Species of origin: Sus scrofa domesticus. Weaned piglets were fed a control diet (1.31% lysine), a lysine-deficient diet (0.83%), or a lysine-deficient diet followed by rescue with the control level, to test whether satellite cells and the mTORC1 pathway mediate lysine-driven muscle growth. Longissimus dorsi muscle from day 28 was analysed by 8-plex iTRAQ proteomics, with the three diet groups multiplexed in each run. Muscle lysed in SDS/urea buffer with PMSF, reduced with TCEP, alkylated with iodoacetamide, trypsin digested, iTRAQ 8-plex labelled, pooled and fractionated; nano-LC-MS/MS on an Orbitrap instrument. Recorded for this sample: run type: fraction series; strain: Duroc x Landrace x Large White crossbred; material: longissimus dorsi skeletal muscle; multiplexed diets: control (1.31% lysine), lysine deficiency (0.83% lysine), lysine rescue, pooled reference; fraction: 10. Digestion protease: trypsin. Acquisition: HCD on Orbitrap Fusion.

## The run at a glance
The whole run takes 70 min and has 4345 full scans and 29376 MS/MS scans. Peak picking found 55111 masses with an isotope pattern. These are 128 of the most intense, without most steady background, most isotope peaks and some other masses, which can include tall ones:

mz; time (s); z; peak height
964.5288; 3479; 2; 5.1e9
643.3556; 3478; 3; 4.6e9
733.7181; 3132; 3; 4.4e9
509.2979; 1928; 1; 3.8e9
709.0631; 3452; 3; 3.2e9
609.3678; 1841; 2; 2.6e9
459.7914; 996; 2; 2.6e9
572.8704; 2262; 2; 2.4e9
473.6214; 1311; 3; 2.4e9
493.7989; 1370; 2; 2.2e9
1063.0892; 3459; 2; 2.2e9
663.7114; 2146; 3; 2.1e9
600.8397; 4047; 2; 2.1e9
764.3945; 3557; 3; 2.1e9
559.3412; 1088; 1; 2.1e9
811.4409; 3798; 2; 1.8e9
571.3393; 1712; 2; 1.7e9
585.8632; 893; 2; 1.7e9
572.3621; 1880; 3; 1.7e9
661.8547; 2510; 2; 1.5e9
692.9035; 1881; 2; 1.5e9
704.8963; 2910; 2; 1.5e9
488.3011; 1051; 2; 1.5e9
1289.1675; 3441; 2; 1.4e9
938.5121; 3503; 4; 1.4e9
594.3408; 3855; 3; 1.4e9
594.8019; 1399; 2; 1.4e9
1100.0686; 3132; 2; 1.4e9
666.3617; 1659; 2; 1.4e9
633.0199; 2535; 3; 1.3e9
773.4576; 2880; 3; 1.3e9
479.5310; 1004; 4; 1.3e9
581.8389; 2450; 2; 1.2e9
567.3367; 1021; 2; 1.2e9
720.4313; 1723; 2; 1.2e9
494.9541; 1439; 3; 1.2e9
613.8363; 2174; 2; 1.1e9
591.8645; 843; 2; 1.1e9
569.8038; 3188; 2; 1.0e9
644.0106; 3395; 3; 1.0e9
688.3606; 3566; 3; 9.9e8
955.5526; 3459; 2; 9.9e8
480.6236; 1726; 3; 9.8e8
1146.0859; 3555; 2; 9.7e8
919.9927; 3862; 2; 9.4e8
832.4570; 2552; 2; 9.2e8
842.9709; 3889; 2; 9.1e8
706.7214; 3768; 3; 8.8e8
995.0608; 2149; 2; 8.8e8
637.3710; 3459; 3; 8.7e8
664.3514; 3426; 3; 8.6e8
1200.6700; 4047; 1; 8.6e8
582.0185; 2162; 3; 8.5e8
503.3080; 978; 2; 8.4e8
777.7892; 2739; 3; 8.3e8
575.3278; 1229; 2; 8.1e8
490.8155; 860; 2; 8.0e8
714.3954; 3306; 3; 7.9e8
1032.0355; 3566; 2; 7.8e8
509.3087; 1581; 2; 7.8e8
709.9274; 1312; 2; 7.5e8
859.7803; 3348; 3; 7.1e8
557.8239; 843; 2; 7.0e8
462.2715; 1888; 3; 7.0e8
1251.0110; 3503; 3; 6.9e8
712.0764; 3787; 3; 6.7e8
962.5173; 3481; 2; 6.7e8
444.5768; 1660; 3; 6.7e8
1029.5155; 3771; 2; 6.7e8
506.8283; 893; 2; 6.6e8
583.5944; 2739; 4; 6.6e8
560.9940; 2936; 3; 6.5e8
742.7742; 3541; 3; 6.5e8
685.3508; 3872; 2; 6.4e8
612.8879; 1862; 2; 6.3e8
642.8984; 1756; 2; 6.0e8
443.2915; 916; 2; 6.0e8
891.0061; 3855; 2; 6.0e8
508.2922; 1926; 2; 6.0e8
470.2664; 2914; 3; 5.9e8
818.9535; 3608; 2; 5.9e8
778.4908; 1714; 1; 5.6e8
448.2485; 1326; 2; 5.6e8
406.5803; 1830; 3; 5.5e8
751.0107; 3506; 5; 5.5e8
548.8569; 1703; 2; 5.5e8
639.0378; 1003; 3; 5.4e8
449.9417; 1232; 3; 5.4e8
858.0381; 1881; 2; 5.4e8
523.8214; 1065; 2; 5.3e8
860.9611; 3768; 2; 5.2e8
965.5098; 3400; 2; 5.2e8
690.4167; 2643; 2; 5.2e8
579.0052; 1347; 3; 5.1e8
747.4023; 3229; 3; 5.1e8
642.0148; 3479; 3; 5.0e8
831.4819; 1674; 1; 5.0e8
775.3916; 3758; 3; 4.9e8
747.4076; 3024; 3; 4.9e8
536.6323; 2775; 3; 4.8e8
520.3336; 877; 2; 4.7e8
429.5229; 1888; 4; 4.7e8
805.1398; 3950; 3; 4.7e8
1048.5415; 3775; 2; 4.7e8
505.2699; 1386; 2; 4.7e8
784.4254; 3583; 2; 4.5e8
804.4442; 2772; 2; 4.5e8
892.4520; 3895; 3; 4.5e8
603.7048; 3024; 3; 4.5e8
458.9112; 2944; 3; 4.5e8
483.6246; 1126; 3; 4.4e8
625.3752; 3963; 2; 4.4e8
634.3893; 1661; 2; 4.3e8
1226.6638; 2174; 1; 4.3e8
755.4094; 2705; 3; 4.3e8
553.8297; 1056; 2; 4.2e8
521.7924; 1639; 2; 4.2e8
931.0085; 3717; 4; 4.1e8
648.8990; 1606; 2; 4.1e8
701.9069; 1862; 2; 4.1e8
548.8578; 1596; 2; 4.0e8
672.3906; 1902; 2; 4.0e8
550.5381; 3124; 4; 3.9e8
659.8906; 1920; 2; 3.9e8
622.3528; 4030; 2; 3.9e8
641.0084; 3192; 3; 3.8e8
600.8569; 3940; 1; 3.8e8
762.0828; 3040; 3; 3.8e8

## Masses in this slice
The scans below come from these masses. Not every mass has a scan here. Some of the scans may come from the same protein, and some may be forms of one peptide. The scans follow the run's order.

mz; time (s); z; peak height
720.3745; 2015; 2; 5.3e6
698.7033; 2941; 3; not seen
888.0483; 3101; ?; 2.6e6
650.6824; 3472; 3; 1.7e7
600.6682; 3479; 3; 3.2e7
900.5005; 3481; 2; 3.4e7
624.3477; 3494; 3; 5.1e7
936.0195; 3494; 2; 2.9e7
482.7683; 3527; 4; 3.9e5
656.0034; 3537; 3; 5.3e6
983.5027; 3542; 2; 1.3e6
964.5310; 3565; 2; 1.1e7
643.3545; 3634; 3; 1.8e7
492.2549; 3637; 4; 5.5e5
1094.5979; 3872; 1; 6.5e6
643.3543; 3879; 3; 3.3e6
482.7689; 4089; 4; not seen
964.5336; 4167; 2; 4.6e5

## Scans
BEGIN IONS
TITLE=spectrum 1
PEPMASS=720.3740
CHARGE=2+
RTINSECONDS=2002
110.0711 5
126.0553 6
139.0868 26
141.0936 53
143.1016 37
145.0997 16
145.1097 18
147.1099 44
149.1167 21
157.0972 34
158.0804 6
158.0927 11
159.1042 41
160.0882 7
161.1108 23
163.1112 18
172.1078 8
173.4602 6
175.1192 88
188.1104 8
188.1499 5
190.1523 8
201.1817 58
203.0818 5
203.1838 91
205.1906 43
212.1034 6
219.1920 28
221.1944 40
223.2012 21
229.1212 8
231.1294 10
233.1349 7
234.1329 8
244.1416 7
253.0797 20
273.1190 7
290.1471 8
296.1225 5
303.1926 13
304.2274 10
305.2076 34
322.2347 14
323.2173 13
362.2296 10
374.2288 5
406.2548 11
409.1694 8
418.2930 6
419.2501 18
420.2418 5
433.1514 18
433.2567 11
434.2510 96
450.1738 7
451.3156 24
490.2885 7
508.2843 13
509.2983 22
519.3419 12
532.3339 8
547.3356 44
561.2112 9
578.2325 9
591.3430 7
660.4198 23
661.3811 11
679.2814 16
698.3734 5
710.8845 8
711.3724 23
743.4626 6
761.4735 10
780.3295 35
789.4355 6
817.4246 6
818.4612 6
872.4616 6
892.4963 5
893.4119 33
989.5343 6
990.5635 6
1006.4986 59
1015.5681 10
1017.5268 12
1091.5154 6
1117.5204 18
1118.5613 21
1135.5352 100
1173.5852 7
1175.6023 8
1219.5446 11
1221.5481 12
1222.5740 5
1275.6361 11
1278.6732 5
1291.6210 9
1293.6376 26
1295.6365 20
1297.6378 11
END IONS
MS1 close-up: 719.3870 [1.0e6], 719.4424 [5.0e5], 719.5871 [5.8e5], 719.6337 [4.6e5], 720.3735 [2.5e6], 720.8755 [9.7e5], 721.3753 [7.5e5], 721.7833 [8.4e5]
Matched peaks:
| m/z | ion |
|---|---|
| 175.1192 | y(1) +R |
| 290.1471 | y(2) +D |
| 450.1738 | y(3) +C(cam) |
| 578.2325 | y(4) +Q |
| 679.2814 | y(5) +T |
| 780.3295 | y(6) +T |
| 893.4119 | y(7) +L |
| 1006.4986 | y(8) +L |
| 434.2510 | b(1) +(itraq8)-E |
| 547.3356 | b(2) +L |
| 660.4198 | b(3) +L |
| 761.4735 | b(4) +T |
| 990.5635 | b(6) +TQ |
| 158.0927 | y(1)-NH3 |
| 273.1190 | y(2)-NH3 |
| 433.1514 | y(3)-NH3 |
| 561.2112 | y(4)-NH3 |
| 743.4626 | b(4)-H2O |
| 406.2548 | a(1) |
| 519.3419 | a(2) |
| 711.3724 | p-H2O++ |
Peptide: (itraq8)-ELLTTQC(cam)DR
How sure: 99%

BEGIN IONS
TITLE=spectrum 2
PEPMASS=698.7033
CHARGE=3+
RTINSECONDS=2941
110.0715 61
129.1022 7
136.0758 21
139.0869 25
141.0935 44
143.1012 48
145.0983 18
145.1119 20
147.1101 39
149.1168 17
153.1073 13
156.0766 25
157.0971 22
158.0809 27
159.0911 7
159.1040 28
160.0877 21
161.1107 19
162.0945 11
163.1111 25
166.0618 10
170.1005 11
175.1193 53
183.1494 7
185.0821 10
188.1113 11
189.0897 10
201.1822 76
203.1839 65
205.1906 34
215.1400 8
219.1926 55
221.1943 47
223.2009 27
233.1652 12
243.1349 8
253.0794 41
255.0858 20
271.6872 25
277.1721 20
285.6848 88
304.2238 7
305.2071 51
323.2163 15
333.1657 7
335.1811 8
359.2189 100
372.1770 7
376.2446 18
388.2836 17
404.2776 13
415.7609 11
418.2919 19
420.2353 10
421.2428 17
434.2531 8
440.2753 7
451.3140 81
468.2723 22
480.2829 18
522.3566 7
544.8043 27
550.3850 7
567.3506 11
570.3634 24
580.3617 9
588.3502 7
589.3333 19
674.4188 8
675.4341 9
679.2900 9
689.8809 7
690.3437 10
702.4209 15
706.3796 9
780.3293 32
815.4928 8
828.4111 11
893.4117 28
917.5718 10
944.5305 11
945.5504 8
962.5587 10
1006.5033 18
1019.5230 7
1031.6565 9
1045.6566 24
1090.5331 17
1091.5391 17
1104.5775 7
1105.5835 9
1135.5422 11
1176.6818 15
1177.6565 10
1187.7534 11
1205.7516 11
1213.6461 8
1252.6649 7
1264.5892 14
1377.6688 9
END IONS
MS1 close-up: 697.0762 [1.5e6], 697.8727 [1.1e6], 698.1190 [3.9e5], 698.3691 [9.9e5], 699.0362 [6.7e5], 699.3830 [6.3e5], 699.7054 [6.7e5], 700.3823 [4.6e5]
Compared with scan 1, the neutral mass is about 654.35 Da heavier. Recurring here: scan 1's y(1), y(5), y(6), y(7) and y(8).
Matched peaks:
| m/z | ion |
|---|---|
| 175.1193 | y(1) +R |
| 679.2900 | y(5) |
| 780.3293 | y(6) +T |
| 893.4117 | y(7) +L |
| 1006.5033 | y(8) +L |
| 1135.5422 | y(9) +E |
| 1264.5892 | y(10) +E |
| 1377.6688 | y(11) +L |
| 570.3634 | b(2) +(itraq8)-KH |
| 285.6848 | b(2)++ |
| 359.2189 | b(3)++ +F |
| 415.7609 | b(4)++ +L |
| 480.2829 | b(5)++ +E |
| 544.8043 | b(6)++ +E |
| 277.1721 | b(2)-NH3++ |
| 372.1770 | internal LEE |
| 110.0715 | Imm-H |
Peptide: (itraq8)-KHFLEELLTTQC(cam)DR
How sure: 90%

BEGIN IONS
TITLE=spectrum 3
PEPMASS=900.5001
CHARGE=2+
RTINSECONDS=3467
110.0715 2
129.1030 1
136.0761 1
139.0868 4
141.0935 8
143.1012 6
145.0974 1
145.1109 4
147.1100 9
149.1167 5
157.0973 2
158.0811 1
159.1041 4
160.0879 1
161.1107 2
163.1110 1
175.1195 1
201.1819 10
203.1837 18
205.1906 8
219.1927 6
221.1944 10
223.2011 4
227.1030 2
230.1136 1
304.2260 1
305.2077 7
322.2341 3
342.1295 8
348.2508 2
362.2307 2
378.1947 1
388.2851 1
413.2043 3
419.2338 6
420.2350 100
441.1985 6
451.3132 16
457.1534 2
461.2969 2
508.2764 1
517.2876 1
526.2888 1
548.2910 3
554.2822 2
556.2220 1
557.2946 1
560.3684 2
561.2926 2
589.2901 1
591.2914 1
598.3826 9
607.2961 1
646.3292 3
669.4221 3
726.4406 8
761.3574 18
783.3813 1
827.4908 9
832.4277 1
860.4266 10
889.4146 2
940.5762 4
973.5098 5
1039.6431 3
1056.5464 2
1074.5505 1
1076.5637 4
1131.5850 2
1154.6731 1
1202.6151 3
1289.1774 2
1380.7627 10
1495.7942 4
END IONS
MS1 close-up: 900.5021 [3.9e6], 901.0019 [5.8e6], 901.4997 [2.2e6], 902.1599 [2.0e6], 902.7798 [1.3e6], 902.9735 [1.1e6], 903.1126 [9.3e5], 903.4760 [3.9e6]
Matched peaks:
| m/z | ion |
|---|---|
| 451.3132 | y(1) +K(itraq8) |
| 598.3826 | y(2) +F |
| 669.4221 | y(3) +A |
| 726.4406 | y(4) +G |
| 827.4908 | y(5) +T |
| 940.5762 | y(6) +I |
| 1039.6431 | y(7) +V |
| 1154.6731 | y(8) +D |
| 1380.7627 | y(10) +PE |
| 420.2350 | b(1) +(itraq8)-D |
| 517.2876 | b(2) +P |
| 646.3292 | b(3) +E |
| 761.3574 | b(4) +D |
| 860.4266 | b(5) +V |
| 973.5098 | b(6) +I |
| 1074.5505 | b(7) +T |
| 1131.5850 | b(8) +G |
| 1202.6151 | b(9) +A |
| 1056.5464 | b(7)-H2O |
| 832.4277 | a(5) |
| 227.1030 | internal PE |
| 230.1136 | internal TGA |
| 342.1295 | internal PED |
| 441.1985 | internal PEDV |
| 554.2822 | internal PEDVI |
Peptide: (itraq8)-DPEDVITGAFK(itraq8)
How sure: 99%

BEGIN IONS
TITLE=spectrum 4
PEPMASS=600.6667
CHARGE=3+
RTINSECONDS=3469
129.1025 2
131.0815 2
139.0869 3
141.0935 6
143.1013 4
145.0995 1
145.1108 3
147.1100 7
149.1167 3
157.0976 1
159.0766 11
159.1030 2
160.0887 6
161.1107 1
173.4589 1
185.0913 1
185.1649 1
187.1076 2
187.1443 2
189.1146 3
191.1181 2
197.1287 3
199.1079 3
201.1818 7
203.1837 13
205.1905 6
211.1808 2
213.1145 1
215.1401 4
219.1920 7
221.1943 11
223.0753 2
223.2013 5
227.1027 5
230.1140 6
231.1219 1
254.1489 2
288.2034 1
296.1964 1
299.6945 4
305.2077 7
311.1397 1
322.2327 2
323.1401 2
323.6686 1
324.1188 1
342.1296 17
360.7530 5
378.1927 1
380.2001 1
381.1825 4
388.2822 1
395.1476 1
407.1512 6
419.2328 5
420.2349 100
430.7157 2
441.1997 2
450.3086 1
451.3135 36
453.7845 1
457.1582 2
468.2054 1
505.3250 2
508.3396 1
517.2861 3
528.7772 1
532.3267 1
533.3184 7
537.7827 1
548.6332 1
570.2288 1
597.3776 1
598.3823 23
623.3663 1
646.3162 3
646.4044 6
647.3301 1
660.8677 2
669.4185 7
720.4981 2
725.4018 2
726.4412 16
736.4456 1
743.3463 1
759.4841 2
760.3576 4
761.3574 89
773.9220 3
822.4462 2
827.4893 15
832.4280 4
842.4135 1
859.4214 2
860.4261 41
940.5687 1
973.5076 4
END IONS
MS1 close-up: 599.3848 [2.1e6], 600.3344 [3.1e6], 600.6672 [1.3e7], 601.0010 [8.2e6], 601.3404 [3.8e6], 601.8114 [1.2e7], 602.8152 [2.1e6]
The same neutral mass as scan 3, at another charge and at about the same time. The peaks in common include that scan's b(5), b(6), y(1), y(2), y(3), y(4), y(5) and y(6).
Matched peaks:
| m/z | ion |
|---|---|
| 451.3135 | y(1) +K(itraq8) |
| 598.3823 | y(2) +F |
| 299.6945 | y(2)++ |
| 669.4185 | y(3) +A |
| 726.4412 | y(4) +G |
| 827.4893 | y(5) +T |
| 940.5687 | y(6) +I |
| 420.2349 | b(1) +(itraq8)-D |
| 517.2861 | b(2) +P |
| 761.3574 | b(4) +ED |
| 860.4261 | b(5) +V |
| 973.5076 | b(6) +I |
| 743.3463 | b(4)-H2O |
| 842.4135 | b(5)-H2O |
| 832.4280 | a(5) |
| 131.0815 | internal TG-CO |
| 159.0766 | internal TG |
| 199.1079 | internal PE-CO |
| 227.1027 | internal PE |
| 230.1140 | internal TGA |
| 324.1188 | internal PED-H2O |
| 342.1296 | internal PED |
| 305.2077 | tag ion |
Peptide: (itraq8)-DPEDVITGAFK(itraq8)
How sure: 99%

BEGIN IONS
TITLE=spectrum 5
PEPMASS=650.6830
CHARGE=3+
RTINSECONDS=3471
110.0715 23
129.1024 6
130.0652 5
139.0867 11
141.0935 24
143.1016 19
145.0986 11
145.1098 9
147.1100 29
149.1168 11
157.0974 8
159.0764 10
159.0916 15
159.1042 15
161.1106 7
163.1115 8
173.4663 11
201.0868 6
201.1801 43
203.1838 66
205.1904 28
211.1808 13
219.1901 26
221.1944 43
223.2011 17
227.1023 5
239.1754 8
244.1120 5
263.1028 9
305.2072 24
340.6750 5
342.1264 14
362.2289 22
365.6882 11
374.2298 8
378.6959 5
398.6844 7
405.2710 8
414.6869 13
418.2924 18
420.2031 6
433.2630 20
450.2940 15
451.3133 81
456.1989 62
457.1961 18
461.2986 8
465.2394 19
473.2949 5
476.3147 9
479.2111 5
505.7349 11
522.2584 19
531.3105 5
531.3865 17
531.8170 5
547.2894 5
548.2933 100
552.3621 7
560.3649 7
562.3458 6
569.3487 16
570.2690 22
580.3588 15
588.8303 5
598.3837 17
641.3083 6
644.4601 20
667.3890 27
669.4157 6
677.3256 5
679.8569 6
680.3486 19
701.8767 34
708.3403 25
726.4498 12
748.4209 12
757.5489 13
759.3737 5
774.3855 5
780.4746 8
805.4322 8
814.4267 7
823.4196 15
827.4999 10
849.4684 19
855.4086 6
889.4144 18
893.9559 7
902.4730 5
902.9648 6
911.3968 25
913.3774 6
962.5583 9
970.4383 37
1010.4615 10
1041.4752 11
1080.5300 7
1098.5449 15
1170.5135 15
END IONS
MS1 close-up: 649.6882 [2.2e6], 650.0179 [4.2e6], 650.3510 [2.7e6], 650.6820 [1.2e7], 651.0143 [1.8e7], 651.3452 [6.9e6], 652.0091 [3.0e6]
Compared with scan 3, this peptide measures about 150.04 Da heavier. The peaks in common include scan 3's y(1), y(2), y(3), y(4) and y(5). Shifted by that mass: that scan's b(4) to 911.3968 (b(6) here), b(5) to 1010.4615 (b(7) here).
Matched peaks:
| m/z | ion |
|---|---|
| 451.3133 | y(1) +K(itraq8) |
| 598.3837 | y(2) +F |
| 669.4157 | y(3) +A |
| 726.4498 | y(4) +G |
| 827.4999 | y(5) +T |
| 588.8303 | y(8)++ +D(na)VI |
| 701.8767 | y(10)++ +PE |
| 759.3737 | y(11)++ +D |
| 362.2289 | b(1) +(itraq8)-G |
| 433.2630 | b(2) +A |
| 548.2933 | b(3) +D |
| 774.3855 | b(5) +PE |
| 911.3968 | b(6) +D(na) |
| 1010.4615 | b(7) +V |
| 405.2710 | a(2) |
| 342.1264 | internal DPE |
| 305.2072 | tag ion |
Peptide: (itraq8)-GADPEDVITGAFK(itraq8) with a sodium ion in place of a proton (+21.982 Da); the site is not settled
How sure: 90%

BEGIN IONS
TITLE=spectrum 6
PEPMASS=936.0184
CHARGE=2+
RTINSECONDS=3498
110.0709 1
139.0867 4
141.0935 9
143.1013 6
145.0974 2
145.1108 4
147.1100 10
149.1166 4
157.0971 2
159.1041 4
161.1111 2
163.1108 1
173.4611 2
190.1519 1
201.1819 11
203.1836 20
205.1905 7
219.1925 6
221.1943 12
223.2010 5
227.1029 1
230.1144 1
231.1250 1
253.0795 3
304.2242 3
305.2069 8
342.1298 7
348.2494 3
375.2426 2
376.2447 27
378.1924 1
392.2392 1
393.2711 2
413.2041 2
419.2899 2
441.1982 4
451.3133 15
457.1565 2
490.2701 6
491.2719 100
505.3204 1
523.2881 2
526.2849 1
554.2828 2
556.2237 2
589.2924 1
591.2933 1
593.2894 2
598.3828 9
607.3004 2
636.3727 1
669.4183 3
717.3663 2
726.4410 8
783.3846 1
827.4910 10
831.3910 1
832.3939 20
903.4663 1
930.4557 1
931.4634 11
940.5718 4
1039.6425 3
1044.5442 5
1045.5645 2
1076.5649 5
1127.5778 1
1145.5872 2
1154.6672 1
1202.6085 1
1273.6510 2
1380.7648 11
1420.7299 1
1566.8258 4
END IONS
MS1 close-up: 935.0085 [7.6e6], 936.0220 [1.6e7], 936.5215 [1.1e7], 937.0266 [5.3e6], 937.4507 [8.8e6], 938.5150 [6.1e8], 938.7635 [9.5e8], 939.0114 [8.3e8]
Against scan 3, the neutral mass is about 71.04 Da heavier. Recurring here: scan 3's y(2), y(3), y(4), y(5), y(6), y(7), y(8) and y(10). Moved by the same mass: scan 3's b(1) to 491.2719 (b(2) here), b(3) to 717.3663 (b(4) here), b(4) to 832.3939 (b(5) here), b(5) to 931.4634 (b(6) here), b(6) to 1044.5442 (b(7) here).
Matched peaks:
| m/z | ion |
|---|---|
| 451.3133 | y(1) +K(itraq8) |
| 598.3828 | y(2) +F |
| 669.4183 | y(3) +A |
| 726.4410 | y(4) +G |
| 827.4910 | y(5) +T |
| 940.5718 | y(6) +I |
| 1039.6425 | y(7) +V |
| 1154.6672 | y(8) +D |
| 1380.7648 | y(10) +PE |
| 376.2447 | b(1) +(itraq8)-A |
| 491.2719 | b(2) +D |
| 717.3663 | b(4) +PE |
| 832.3939 | b(5) +D |
| 931.4634 | b(6) +V |
| 1044.5442 | b(7) +I |
| 1145.5872 | b(8) +T |
| 1202.6085 | b(9) +G |
| 1273.6510 | b(10) +A |
| 1420.7299 | b(11) +F |
| 1127.5778 | b(8)-H2O |
| 348.2494 | a(1) |
| 903.4663 | a(6) |
| 227.1029 | internal PE |
| 230.1144 | internal TGA |
| 342.1298 | internal DPE |
| 441.1982 | internal PEDV |
| 457.1565 | internal DPED |
| 554.2828 | internal PEDVI |
Peptide: (itraq8)-ADPEDVITGAFK(itraq8)
How sure: 99%

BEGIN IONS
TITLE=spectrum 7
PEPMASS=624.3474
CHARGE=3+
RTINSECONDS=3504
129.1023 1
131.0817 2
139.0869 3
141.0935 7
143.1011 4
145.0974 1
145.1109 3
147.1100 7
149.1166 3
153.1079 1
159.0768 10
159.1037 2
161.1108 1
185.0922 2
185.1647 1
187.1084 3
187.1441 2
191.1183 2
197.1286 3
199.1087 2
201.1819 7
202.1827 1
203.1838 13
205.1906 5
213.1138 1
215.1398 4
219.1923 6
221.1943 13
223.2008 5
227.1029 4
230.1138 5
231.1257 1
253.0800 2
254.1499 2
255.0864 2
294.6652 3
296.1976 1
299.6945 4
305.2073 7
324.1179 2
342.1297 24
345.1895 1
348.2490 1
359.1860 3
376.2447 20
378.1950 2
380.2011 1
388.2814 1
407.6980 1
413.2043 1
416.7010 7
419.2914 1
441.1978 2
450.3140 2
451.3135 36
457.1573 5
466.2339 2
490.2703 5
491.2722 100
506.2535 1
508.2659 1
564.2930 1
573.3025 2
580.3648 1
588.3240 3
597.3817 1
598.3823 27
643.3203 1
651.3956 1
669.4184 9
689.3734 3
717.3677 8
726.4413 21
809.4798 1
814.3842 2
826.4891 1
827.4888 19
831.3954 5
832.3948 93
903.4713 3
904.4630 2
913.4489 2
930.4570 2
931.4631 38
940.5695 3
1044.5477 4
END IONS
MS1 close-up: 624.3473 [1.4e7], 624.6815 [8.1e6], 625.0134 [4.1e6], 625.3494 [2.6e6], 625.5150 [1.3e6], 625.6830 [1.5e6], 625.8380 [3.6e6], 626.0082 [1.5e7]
The same neutral mass as scan 6, in a different charge state and at about the same time. Shared peaks include scan 6's b(6), b(7), y(1), y(2), y(3), y(4), y(5) and y(6).
Matched peaks:
| m/z | ion |
|---|---|
| 451.3135 | y(1) +K(itraq8) |
| 598.3823 | y(2) +F |
| 299.6945 | y(2)++ |
| 669.4184 | y(3) +A |
| 726.4413 | y(4) +G |
| 827.4888 | y(5) +T |
| 940.5695 | y(6) +I |
| 376.2447 | b(1) +(itraq8)-A |
| 491.2722 | b(2) +D |
| 588.3240 | b(3) +P |
| 717.3677 | b(4) +E |
| 832.3948 | b(5) +D |
| 931.4631 | b(6) +V |
| 1044.5477 | b(7) +I |
| 809.4798 | y(5)-H2O |
| 814.3842 | b(5)-H2O |
| 913.4489 | b(6)-H2O |
| 348.2490 | a(1) |
| 689.3734 | a(4) |
| 903.4713 | a(6) |
| 131.0817 | internal TG-CO |
| 159.0768 | internal TG |
| 227.1029 | internal PE |
| 230.1138 | internal TGA |
| 324.1179 | internal DPE-H2O |
| 342.1297 | internal DPE |
| 441.1978 | internal PEDV |
Peptide: (itraq8)-ADPEDVITGAFK(itraq8)
How sure: 99%

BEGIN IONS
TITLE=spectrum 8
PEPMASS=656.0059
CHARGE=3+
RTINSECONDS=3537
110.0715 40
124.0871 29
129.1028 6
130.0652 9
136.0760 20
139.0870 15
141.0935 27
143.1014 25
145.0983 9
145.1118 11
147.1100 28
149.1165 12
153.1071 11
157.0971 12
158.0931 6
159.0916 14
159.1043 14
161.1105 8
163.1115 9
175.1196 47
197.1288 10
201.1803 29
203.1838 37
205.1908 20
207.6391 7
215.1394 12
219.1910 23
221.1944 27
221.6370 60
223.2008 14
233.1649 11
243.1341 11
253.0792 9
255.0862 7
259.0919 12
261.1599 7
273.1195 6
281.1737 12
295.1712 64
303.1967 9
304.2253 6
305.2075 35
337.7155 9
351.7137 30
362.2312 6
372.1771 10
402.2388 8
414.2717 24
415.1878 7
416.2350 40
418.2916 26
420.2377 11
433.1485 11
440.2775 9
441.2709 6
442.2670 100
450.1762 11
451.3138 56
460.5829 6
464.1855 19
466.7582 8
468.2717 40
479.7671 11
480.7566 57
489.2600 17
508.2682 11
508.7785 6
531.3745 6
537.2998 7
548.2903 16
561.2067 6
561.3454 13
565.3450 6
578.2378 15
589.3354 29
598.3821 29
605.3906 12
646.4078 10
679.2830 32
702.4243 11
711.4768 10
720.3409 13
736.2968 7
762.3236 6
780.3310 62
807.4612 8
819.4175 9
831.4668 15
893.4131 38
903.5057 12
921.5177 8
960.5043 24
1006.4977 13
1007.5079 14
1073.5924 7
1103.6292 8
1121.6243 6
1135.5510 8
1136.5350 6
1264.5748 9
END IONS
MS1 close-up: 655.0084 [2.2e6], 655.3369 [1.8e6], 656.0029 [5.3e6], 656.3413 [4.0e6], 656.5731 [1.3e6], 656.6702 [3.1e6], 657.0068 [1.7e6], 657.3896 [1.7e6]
Compared with scan 2, this peptide measures about 128.09 Da lighter. Recurring here: that scan's y(1), y(5), y(6), y(7), y(8), y(9) and y(10). Moved by the same mass, divided by the ion's charge: that scan's b(2) to 442.2670 (b(1) here), b(2)++ to 221.6370 (b(1)++ here), b(3)++ to 295.1712 (b(2)++ here), b(4)++ to 351.7137 (b(3)++ here), b(5)++ to 416.2350 (b(4)++ here).
Matched peaks:
| m/z | ion |
|---|---|
| 175.1196 | y(1) +R |
| 450.1762 | y(3) +C(cam)D |
| 578.2378 | y(4) +Q |
| 679.2830 | y(5) +T |
| 780.3310 | y(6) +T |
| 893.4131 | y(7) +L |
| 1006.4977 | y(8) +L |
| 1135.5510 | y(9) +E |
| 1264.5748 | y(10) +E |
| 442.2670 | b(1) +(itraq8)-H |
| 221.6370 | b(1)++ |
| 589.3354 | b(2) +F |
| 295.1712 | b(2)++ |
| 702.4243 | b(3) +L |
| 351.7137 | b(3)++ |
| 831.4668 | b(4) +E |
| 416.2350 | b(4)++ |
| 960.5043 | b(5) +E |
| 480.7566 | b(5)++ |
| 1073.5924 | b(6) +L |
| 537.2998 | b(6)++ |
| 158.0931 | y(1)-NH3 |
| 273.1195 | y(2)-NH3 |
| 433.1485 | y(3)-NH3 |
| 561.2067 | y(4)-NH3 |
| 762.3236 | y(6)-H2O |
| 414.2717 | a(1) |
| 561.3454 | a(2) |
| 197.1288 | internal LT-H2O |
| 215.1394 | internal LT |
| 233.1649 | internal FL-CO |
| 243.1341 | internal LE |
| 259.0919 | internal EE |
| 261.1599 | internal FL |
| 372.1771 | internal LEE |
| 110.0715 | Imm-H |
| 1007.5079 | y(8) 13C |
Peptide: (itraq8)-HFLEELLTTQC(cam)DR
How sure: 99%

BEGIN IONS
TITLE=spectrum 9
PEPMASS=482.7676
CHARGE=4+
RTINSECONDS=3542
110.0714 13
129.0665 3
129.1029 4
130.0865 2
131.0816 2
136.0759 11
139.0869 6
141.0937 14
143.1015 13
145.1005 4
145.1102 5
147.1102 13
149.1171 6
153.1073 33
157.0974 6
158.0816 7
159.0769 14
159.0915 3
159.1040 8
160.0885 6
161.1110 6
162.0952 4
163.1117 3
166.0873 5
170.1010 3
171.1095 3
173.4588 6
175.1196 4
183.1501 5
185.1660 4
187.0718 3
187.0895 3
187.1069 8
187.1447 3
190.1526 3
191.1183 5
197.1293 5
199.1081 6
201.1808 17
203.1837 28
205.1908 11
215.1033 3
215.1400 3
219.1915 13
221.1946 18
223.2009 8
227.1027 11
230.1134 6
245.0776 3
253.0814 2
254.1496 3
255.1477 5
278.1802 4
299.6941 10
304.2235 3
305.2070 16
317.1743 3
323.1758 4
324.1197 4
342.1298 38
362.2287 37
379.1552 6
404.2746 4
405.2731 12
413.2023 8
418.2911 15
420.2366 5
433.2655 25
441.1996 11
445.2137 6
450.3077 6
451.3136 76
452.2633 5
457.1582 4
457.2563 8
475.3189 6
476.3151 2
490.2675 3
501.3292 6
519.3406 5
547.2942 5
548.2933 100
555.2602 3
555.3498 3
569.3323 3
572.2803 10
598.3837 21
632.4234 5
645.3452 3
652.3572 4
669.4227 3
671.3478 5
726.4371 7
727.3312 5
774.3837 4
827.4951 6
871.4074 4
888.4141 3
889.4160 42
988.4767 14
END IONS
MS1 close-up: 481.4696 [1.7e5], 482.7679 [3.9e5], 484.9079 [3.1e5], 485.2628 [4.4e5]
Relative to scan 5, the neutral mass is about 21.99 Da lighter. Shared peaks include that scan's b(2), b(3), b(5), y(1), y(2), y(3), y(4) and y(5). Shifted by that mass: that scan's b(6) to 889.4160, b(7) to 988.4767.
Matched peaks:
| m/z | ion |
|---|---|
| 451.3136 | y(1) +K(itraq8) |
| 598.3837 | y(2) +F |
| 299.6941 | y(2)++ |
| 669.4227 | y(3) +A |
| 726.4371 | y(4) +G |
| 827.4951 | y(5) +T |
| 362.2287 | b(1) +(itraq8)-G |
| 433.2655 | b(2) +A |
| 548.2933 | b(3) +D |
| 645.3452 | b(4) +P |
| 774.3837 | b(5) +E |
| 889.4160 | b(6) +D |
| 988.4767 | b(7) +V |
| 569.3323 | y(8)-NH3++ |
| 871.4074 | b(6)-H2O |
| 405.2731 | a(2) |
| 230.1134 | internal TGA |
| 305.2070 | tag ion |
Peptide: (itraq8)-GADPEDVITGAFK(itraq8)
How sure: 99%

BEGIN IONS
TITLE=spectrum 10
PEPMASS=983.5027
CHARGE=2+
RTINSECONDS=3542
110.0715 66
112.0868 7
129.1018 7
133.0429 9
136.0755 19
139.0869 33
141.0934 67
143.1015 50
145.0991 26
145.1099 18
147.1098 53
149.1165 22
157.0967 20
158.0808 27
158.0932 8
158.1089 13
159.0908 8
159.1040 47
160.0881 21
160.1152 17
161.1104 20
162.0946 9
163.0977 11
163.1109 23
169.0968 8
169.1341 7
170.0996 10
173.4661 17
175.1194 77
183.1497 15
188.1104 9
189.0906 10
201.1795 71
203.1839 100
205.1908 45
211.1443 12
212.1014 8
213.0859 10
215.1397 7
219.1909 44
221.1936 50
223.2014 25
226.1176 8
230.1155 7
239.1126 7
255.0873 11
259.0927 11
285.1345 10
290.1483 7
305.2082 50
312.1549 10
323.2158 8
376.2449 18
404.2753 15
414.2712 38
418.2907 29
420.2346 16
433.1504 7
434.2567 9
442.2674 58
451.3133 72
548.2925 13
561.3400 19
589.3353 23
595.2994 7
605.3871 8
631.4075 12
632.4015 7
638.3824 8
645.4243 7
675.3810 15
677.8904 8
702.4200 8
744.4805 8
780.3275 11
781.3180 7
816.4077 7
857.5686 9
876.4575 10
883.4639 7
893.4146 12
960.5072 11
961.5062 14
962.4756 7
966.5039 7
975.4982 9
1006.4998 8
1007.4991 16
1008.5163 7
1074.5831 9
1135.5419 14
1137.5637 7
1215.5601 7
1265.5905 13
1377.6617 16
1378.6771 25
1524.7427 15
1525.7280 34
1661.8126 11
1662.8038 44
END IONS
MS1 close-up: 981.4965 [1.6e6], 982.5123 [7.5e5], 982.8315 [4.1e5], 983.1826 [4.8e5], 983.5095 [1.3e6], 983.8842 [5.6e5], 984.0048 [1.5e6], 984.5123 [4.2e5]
The same neutral mass as scan 8, at another charge and at about the same time. Recurring here: that scan's b(2), b(3), b(5), y(1), y(6), y(7), y(8) and y(9).
Matched peaks:
| m/z | ion |
|---|---|
| 175.1194 | y(1) +R |
| 290.1483 | y(2) +D |
| 780.3275 | y(6) |
| 893.4146 | y(7) +L |
| 1006.4998 | y(8) +L |
| 1135.5419 | y(9) +E |
| 1377.6617 | y(11) +LE |
| 1524.7427 | y(12) +F |
| 442.2674 | b(1) +(itraq8)-H |
| 589.3353 | b(2) +F |
| 702.4200 | b(3) +L |
| 960.5072 | b(5) +EE |
| 158.0932 | y(1)-NH3 |
| 433.1504 | y(3)-NH3 |
| 414.2712 | a(1) |
| 561.3400 | a(2) |
| 110.0715 | Imm-H |
| 112.0868 | Imm-R-NH3 |
| 133.0429 | Imm-C(cam) |
| 1378.6771 | y(11) 13C |
Peptide: (itraq8)-HFLEELLTTQC(cam)DR
How sure: 99%

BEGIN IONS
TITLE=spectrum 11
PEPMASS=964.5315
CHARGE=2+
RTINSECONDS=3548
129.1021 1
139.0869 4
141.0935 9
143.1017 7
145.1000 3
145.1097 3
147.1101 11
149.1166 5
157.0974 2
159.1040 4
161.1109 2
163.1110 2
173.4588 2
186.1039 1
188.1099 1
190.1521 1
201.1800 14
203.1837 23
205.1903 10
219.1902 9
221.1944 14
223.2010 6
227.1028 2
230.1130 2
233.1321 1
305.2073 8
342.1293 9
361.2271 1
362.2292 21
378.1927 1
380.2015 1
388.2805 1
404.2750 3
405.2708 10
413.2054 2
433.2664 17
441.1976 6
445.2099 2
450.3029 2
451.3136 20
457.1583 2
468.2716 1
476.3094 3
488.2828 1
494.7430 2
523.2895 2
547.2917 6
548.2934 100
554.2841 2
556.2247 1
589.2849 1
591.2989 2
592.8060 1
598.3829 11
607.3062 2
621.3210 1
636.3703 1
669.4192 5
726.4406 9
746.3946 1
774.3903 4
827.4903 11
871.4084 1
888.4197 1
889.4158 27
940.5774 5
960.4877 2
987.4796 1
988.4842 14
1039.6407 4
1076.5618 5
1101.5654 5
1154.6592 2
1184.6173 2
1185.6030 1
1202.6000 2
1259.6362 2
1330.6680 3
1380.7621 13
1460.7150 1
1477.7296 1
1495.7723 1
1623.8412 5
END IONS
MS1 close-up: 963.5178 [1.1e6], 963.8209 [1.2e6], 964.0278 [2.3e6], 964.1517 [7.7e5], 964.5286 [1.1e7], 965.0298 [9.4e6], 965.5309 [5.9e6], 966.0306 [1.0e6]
Same neutral mass as scan 9, in a different charge state and at about the same time. The peaks in common include that scan's b(5), b(6), b(7), y(1), y(2), y(3), y(4) and y(5).
Matched peaks:
| m/z | ion |
|---|---|
| 451.3136 | y(1) +K(itraq8) |
| 598.3829 | y(2) +F |
| 669.4192 | y(3) +A |
| 726.4406 | y(4) +G |
| 827.4903 | y(5) +T |
| 940.5774 | y(6) +I |
| 1039.6407 | y(7) +V |
| 1154.6592 | y(8) +D |
| 1380.7621 | y(10) +PE |
| 1495.7723 | y(11) +D |
| 362.2292 | b(1) +(itraq8)-G |
| 433.2664 | b(2) +A |
| 548.2934 | b(3) +D |
| 774.3903 | b(5) +PE |
| 889.4158 | b(6) +D |
| 988.4842 | b(7) +V |
| 1101.5654 | b(8) +I |
| 1202.6000 | b(9) +T |
| 1259.6362 | b(10) +G |
| 1330.6680 | b(11) +A |
| 1477.7296 | b(12) +F |
| 871.4084 | b(6)-H2O |
| 1184.6173 | b(9)-H2O |
| 405.2708 | a(2) |
| 746.3946 | a(5) |
| 960.4877 | a(7) |
| 227.1028 | internal PE |
| 230.1130 | internal TGA |
| 342.1293 | internal DPE |
| 441.1976 | internal PEDV |
Peptide: (itraq8)-GADPEDVITGAFK(itraq8)
How sure: 99%

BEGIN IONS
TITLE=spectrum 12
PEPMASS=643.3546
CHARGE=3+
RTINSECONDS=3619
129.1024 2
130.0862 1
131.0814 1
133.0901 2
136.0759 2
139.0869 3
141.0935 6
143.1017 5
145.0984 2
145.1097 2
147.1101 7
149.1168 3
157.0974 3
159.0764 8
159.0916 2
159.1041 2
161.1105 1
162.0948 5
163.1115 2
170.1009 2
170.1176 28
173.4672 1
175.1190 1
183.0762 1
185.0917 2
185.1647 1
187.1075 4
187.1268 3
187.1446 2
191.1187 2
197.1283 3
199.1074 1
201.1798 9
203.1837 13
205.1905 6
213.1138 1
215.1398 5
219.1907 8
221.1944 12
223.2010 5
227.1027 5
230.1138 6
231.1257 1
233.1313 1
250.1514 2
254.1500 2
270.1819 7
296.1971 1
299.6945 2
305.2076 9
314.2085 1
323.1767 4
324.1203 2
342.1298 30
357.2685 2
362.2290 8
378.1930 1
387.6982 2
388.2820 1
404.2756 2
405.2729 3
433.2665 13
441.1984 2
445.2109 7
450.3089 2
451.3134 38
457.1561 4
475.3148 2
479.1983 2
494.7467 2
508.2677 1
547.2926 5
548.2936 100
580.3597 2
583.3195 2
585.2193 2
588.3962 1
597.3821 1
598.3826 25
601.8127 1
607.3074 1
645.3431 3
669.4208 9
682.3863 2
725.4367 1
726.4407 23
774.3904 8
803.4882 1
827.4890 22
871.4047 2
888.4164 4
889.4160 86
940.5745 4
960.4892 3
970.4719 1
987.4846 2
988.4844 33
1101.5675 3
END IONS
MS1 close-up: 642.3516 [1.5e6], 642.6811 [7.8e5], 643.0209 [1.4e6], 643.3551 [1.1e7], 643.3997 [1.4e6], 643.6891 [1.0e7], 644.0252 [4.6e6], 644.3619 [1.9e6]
The same neutral mass as scan 9, in a different charge state. The peaks in common include scan 9's b(6), b(7), y(1), y(2), y(2)++, y(3), y(4) and y(5).
Matched peaks:
| m/z | ion |
|---|---|
| 451.3134 | y(1) +K(itraq8) |
| 598.3826 | y(2) +F |
| 299.6945 | y(2)++ |
| 669.4208 | y(3) +A |
| 726.4407 | y(4) +G |
| 827.4890 | y(5) +T |
| 940.5745 | y(6) +I |
| 362.2290 | b(1) +(itraq8)-G |
| 433.2665 | b(2) +A |
| 548.2936 | b(3) +D |
| 645.3431 | b(4) +P |
| 774.3904 | b(5) +E |
| 889.4160 | b(6) +D |
| 988.4844 | b(7) +V |
| 1101.5675 | b(8) +I |
| 871.4047 | b(6)-H2O |
| 970.4719 | b(7)-H2O |
| 405.2729 | a(2) |
| 960.4892 | a(7) |
| 131.0814 | internal TG-CO |
| 159.0764 | internal TG |
| 187.1446 | internal IT-CO |
| 197.1283 | internal IT-H2O |
| 199.1074 | internal PE-CO |
| 215.1398 | internal IT |
| 227.1027 | internal PE |
| 230.1138 | internal TGA |
| 342.1298 | internal DPE |
| 441.1984 | internal PEDV |
| 457.1561 | internal DPED |
Peptide: (itraq8)-GADPEDVITGAFK(itraq8)
How sure: 99%

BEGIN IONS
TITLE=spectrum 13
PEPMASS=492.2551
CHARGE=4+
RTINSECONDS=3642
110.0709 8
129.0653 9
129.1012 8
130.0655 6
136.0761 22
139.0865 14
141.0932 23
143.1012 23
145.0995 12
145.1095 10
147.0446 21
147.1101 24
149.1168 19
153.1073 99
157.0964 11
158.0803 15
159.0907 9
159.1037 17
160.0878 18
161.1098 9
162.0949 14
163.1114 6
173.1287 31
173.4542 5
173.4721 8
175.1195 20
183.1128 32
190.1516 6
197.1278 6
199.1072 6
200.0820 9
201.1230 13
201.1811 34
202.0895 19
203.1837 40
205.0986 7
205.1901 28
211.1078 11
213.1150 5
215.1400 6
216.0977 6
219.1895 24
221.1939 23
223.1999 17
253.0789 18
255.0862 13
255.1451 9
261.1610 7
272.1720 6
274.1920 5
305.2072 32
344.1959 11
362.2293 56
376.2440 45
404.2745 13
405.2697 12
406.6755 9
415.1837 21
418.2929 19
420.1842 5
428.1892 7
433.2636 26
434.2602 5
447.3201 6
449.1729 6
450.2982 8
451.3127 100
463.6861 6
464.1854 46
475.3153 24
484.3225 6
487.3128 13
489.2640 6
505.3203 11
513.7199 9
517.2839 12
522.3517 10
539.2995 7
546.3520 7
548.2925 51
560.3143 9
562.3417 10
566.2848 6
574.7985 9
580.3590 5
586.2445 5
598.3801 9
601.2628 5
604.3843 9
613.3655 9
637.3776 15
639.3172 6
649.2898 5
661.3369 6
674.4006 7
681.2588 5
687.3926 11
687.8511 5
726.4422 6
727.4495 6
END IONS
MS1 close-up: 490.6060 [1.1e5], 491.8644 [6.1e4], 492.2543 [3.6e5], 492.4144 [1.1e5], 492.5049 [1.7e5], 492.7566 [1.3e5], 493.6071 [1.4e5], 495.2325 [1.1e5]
Against scan 11, this peptide measures about 37.94 Da heavier. Shared peaks include scan 11's b(1), b(2), b(3), y(1), y(2) and y(4).
Matched peaks:
| m/z | ion |
|---|---|
| 451.3127 | y(1) +K(itraq8) |
| 598.3801 | y(2) +F |
| 726.4422 | y(4) +GA |
| 661.3369 | y(9)++ |
| 362.2293 | b(1) +(itraq8)-G |
| 433.2636 | b(2) +A |
| 548.2925 | b(3) +D |
| 405.2697 | a(2) |
| 305.2072 | tag ion |
Peptide: (itraq8)-GADPEDVITGAFK(itraq8), carrying a calcium ion in place of two protons (+37.947 Da) at an undetermined site
How sure: 90%

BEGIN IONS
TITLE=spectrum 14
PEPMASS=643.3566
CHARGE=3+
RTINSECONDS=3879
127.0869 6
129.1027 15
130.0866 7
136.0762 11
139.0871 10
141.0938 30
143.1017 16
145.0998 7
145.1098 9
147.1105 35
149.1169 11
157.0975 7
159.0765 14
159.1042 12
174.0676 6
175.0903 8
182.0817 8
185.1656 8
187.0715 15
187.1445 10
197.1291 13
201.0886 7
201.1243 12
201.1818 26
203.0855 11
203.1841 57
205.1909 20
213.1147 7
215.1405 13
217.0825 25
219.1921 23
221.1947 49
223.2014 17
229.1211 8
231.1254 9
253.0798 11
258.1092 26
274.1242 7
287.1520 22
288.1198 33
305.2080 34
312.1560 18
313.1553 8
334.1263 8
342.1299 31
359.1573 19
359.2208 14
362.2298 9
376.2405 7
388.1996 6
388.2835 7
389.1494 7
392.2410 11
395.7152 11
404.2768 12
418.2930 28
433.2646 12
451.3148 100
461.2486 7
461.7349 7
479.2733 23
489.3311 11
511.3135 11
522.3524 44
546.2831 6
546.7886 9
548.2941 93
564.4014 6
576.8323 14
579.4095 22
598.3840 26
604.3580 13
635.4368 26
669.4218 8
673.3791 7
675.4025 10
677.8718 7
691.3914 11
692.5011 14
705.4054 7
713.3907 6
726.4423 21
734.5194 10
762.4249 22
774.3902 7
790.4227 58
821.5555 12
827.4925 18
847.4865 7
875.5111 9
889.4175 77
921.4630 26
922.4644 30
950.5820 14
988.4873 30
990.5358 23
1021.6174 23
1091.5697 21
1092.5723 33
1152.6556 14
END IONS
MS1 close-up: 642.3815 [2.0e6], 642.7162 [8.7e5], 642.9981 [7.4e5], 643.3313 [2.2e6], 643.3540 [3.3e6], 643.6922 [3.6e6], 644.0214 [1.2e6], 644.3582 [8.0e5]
Same neutral mass as scan 11, in a different charge state, but 6 min later. Shared peaks include scan 11's b(5), b(6), b(7), y(1), y(2), y(3), y(4) and y(5).
Matched peaks:
| m/z | ion |
|---|---|
| 451.3148 | y(1) +K(itraq8) |
| 598.3840 | y(2) +F |
| 669.4218 | y(3) +A |
| 726.4423 | y(4) +G |
| 827.4925 | y(5) +T |
| 362.2298 | b(1) +(itraq8)-G |
| 433.2646 | b(2) +A |
| 548.2941 | b(3) +D |
| 774.3902 | b(5) +PE |
| 889.4175 | b(6) +D |
| 988.4873 | b(7) +V |
| 1021.6174 | y(7)-H2O |
| 511.3135 | y(7)-H2O++ |
| 342.1299 | internal DPE |
Peptide: (itraq8)-GADPEDVITGAFK(itraq8)
How sure: 99%

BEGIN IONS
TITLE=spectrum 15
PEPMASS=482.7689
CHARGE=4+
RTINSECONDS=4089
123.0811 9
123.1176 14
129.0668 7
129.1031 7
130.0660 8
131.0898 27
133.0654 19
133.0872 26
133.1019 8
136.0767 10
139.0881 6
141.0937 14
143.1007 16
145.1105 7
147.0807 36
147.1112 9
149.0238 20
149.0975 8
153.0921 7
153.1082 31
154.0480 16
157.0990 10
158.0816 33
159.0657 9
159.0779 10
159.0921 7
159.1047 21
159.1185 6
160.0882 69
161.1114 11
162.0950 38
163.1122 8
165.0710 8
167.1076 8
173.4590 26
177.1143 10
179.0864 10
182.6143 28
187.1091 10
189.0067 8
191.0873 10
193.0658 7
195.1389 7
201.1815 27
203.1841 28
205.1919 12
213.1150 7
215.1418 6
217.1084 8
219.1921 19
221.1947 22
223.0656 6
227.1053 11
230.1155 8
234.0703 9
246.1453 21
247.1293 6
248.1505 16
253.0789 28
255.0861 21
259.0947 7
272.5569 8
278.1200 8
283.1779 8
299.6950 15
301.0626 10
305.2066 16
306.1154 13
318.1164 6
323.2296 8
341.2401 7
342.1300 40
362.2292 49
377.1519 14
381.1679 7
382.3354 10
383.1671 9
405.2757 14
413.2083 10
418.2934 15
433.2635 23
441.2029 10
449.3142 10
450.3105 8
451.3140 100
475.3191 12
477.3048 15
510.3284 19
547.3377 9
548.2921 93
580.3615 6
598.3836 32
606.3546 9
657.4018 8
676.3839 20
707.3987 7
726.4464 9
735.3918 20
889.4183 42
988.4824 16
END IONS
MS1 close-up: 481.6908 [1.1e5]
The same neutral mass as scan 14, at another charge, but 4 min later. Shared peaks include scan 14's b(1), b(2), b(3), b(6), b(7), y(1), y(2) and y(4).
Matched peaks:
| m/z | ion |
|---|---|
| 451.3140 | y(1) +K(itraq8) |
| 598.3836 | y(2) +F |
| 299.6950 | y(2)++ |
| 726.4464 | y(4) +GA |
| 362.2292 | b(1) +(itraq8)-G |
| 433.2635 | b(2) +A |
| 548.2921 | b(3) +D |
| 889.4183 | b(6) +PED |
| 988.4824 | b(7) +V |
| 405.2757 | a(2) |
| 342.1300 | internal DPE |
Peptide: (itraq8)-GADPEDVITGAFK(itraq8)
How sure: 99%

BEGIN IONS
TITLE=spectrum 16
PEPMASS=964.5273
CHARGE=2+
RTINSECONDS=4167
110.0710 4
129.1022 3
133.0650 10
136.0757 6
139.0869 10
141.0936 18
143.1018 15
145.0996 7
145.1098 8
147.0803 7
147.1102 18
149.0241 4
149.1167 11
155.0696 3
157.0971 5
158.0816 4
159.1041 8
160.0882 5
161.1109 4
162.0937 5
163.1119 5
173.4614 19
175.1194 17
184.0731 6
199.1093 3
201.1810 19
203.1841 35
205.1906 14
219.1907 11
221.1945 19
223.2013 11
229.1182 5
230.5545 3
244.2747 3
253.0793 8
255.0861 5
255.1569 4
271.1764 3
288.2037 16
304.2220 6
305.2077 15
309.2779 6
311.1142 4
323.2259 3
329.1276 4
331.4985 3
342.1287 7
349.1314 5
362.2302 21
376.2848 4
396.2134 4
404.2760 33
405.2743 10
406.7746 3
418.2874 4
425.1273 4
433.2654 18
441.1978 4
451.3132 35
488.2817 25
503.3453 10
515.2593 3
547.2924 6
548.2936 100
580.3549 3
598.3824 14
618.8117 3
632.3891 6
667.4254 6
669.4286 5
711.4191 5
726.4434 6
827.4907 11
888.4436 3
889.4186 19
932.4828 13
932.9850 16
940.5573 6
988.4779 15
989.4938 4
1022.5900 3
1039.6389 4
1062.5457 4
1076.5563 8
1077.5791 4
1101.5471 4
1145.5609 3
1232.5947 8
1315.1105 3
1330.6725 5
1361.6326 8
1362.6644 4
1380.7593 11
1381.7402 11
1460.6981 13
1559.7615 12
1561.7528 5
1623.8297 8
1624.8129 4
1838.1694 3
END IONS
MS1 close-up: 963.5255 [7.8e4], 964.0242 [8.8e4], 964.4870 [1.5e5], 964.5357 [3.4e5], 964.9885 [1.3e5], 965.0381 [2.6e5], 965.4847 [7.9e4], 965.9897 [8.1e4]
Same neutral mass as scan 9, at another charge, but 10 min later. The peaks in common include scan 9's b(3), b(6), b(7), y(1), y(2), y(3), y(4) and y(5).
Matched peaks:
| m/z | ion |
|---|---|
| 451.3132 | y(1) +K(itraq8) |
| 598.3824 | y(2) +F |
| 669.4286 | y(3) +A |
| 726.4434 | y(4) +G |
| 827.4907 | y(5) +T |
| 940.5573 | y(6) +I |
| 1039.6389 | y(7) +V |
| 1380.7593 | y(10) +PED |
| 362.2302 | b(1) +(itraq8)-G |
| 433.2654 | b(2) +A |
| 548.2936 | b(3) +D |
| 889.4186 | b(6) +PED |
| 988.4779 | b(7) +V |
| 1101.5471 | b(8) +I |
| 1330.6725 | b(11) +TGA |
| 405.2743 | a(2) |
| 342.1287 | internal DPE |
| 441.1978 | internal PEDV |
Peptide: (itraq8)-GADPEDVITGAFK(itraq8)
How sure: 99%

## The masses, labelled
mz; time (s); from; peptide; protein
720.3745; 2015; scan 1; (itraq8)-ELLTTQC(cam)DR; HUMMLC2B
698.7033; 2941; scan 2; (itraq8)-KHFLEELLTTQC(cam)DR; HUMMLC2B
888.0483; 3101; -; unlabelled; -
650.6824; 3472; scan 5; (itraq8)-GADPEDVITGAFK(itraq8), carrying a sodium ion in place of a proton (+21.982 Da) at an undetermined site; HUMMLC2B
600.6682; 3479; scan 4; (itraq8)-DPEDVITGAFK(itraq8); HUMMLC2B
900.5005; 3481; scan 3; (itraq8)-DPEDVITGAFK(itraq8); HUMMLC2B
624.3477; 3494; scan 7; (itraq8)-ADPEDVITGAFK(itraq8); HUMMLC2B
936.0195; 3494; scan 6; (itraq8)-ADPEDVITGAFK(itraq8); HUMMLC2B
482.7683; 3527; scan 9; (itraq8)-GADPEDVITGAFK(itraq8); HUMMLC2B
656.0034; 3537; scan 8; (itraq8)-HFLEELLTTQC(cam)DR; HUMMLC2B
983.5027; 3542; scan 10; (itraq8)-HFLEELLTTQC(cam)DR; HUMMLC2B
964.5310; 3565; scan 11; (itraq8)-GADPEDVITGAFK(itraq8); HUMMLC2B
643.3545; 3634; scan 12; (itraq8)-GADPEDVITGAFK(itraq8); HUMMLC2B
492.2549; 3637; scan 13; (itraq8)-GADPEDVITGAFK(itraq8), carrying a calcium ion in place of two protons (+37.947 Da) at an undetermined site; HUMMLC2B
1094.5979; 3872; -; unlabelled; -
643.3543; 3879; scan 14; (itraq8)-GADPEDVITGAFK(itraq8); HUMMLC2B
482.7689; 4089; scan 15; (itraq8)-GADPEDVITGAFK(itraq8); HUMMLC2B
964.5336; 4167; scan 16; (itraq8)-GADPEDVITGAFK(itraq8); HUMMLC2B

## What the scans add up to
- Scans 1, 2, 3, 4, 5, 6, 7, 8, 9, 10, 11, 12, 13, 14, 15 and 16: 6 peptides of HUMMLC2B (HUMMLC2B, A1XQT5). These scans cover residues 93-105 and 117-130 of its 169 residues.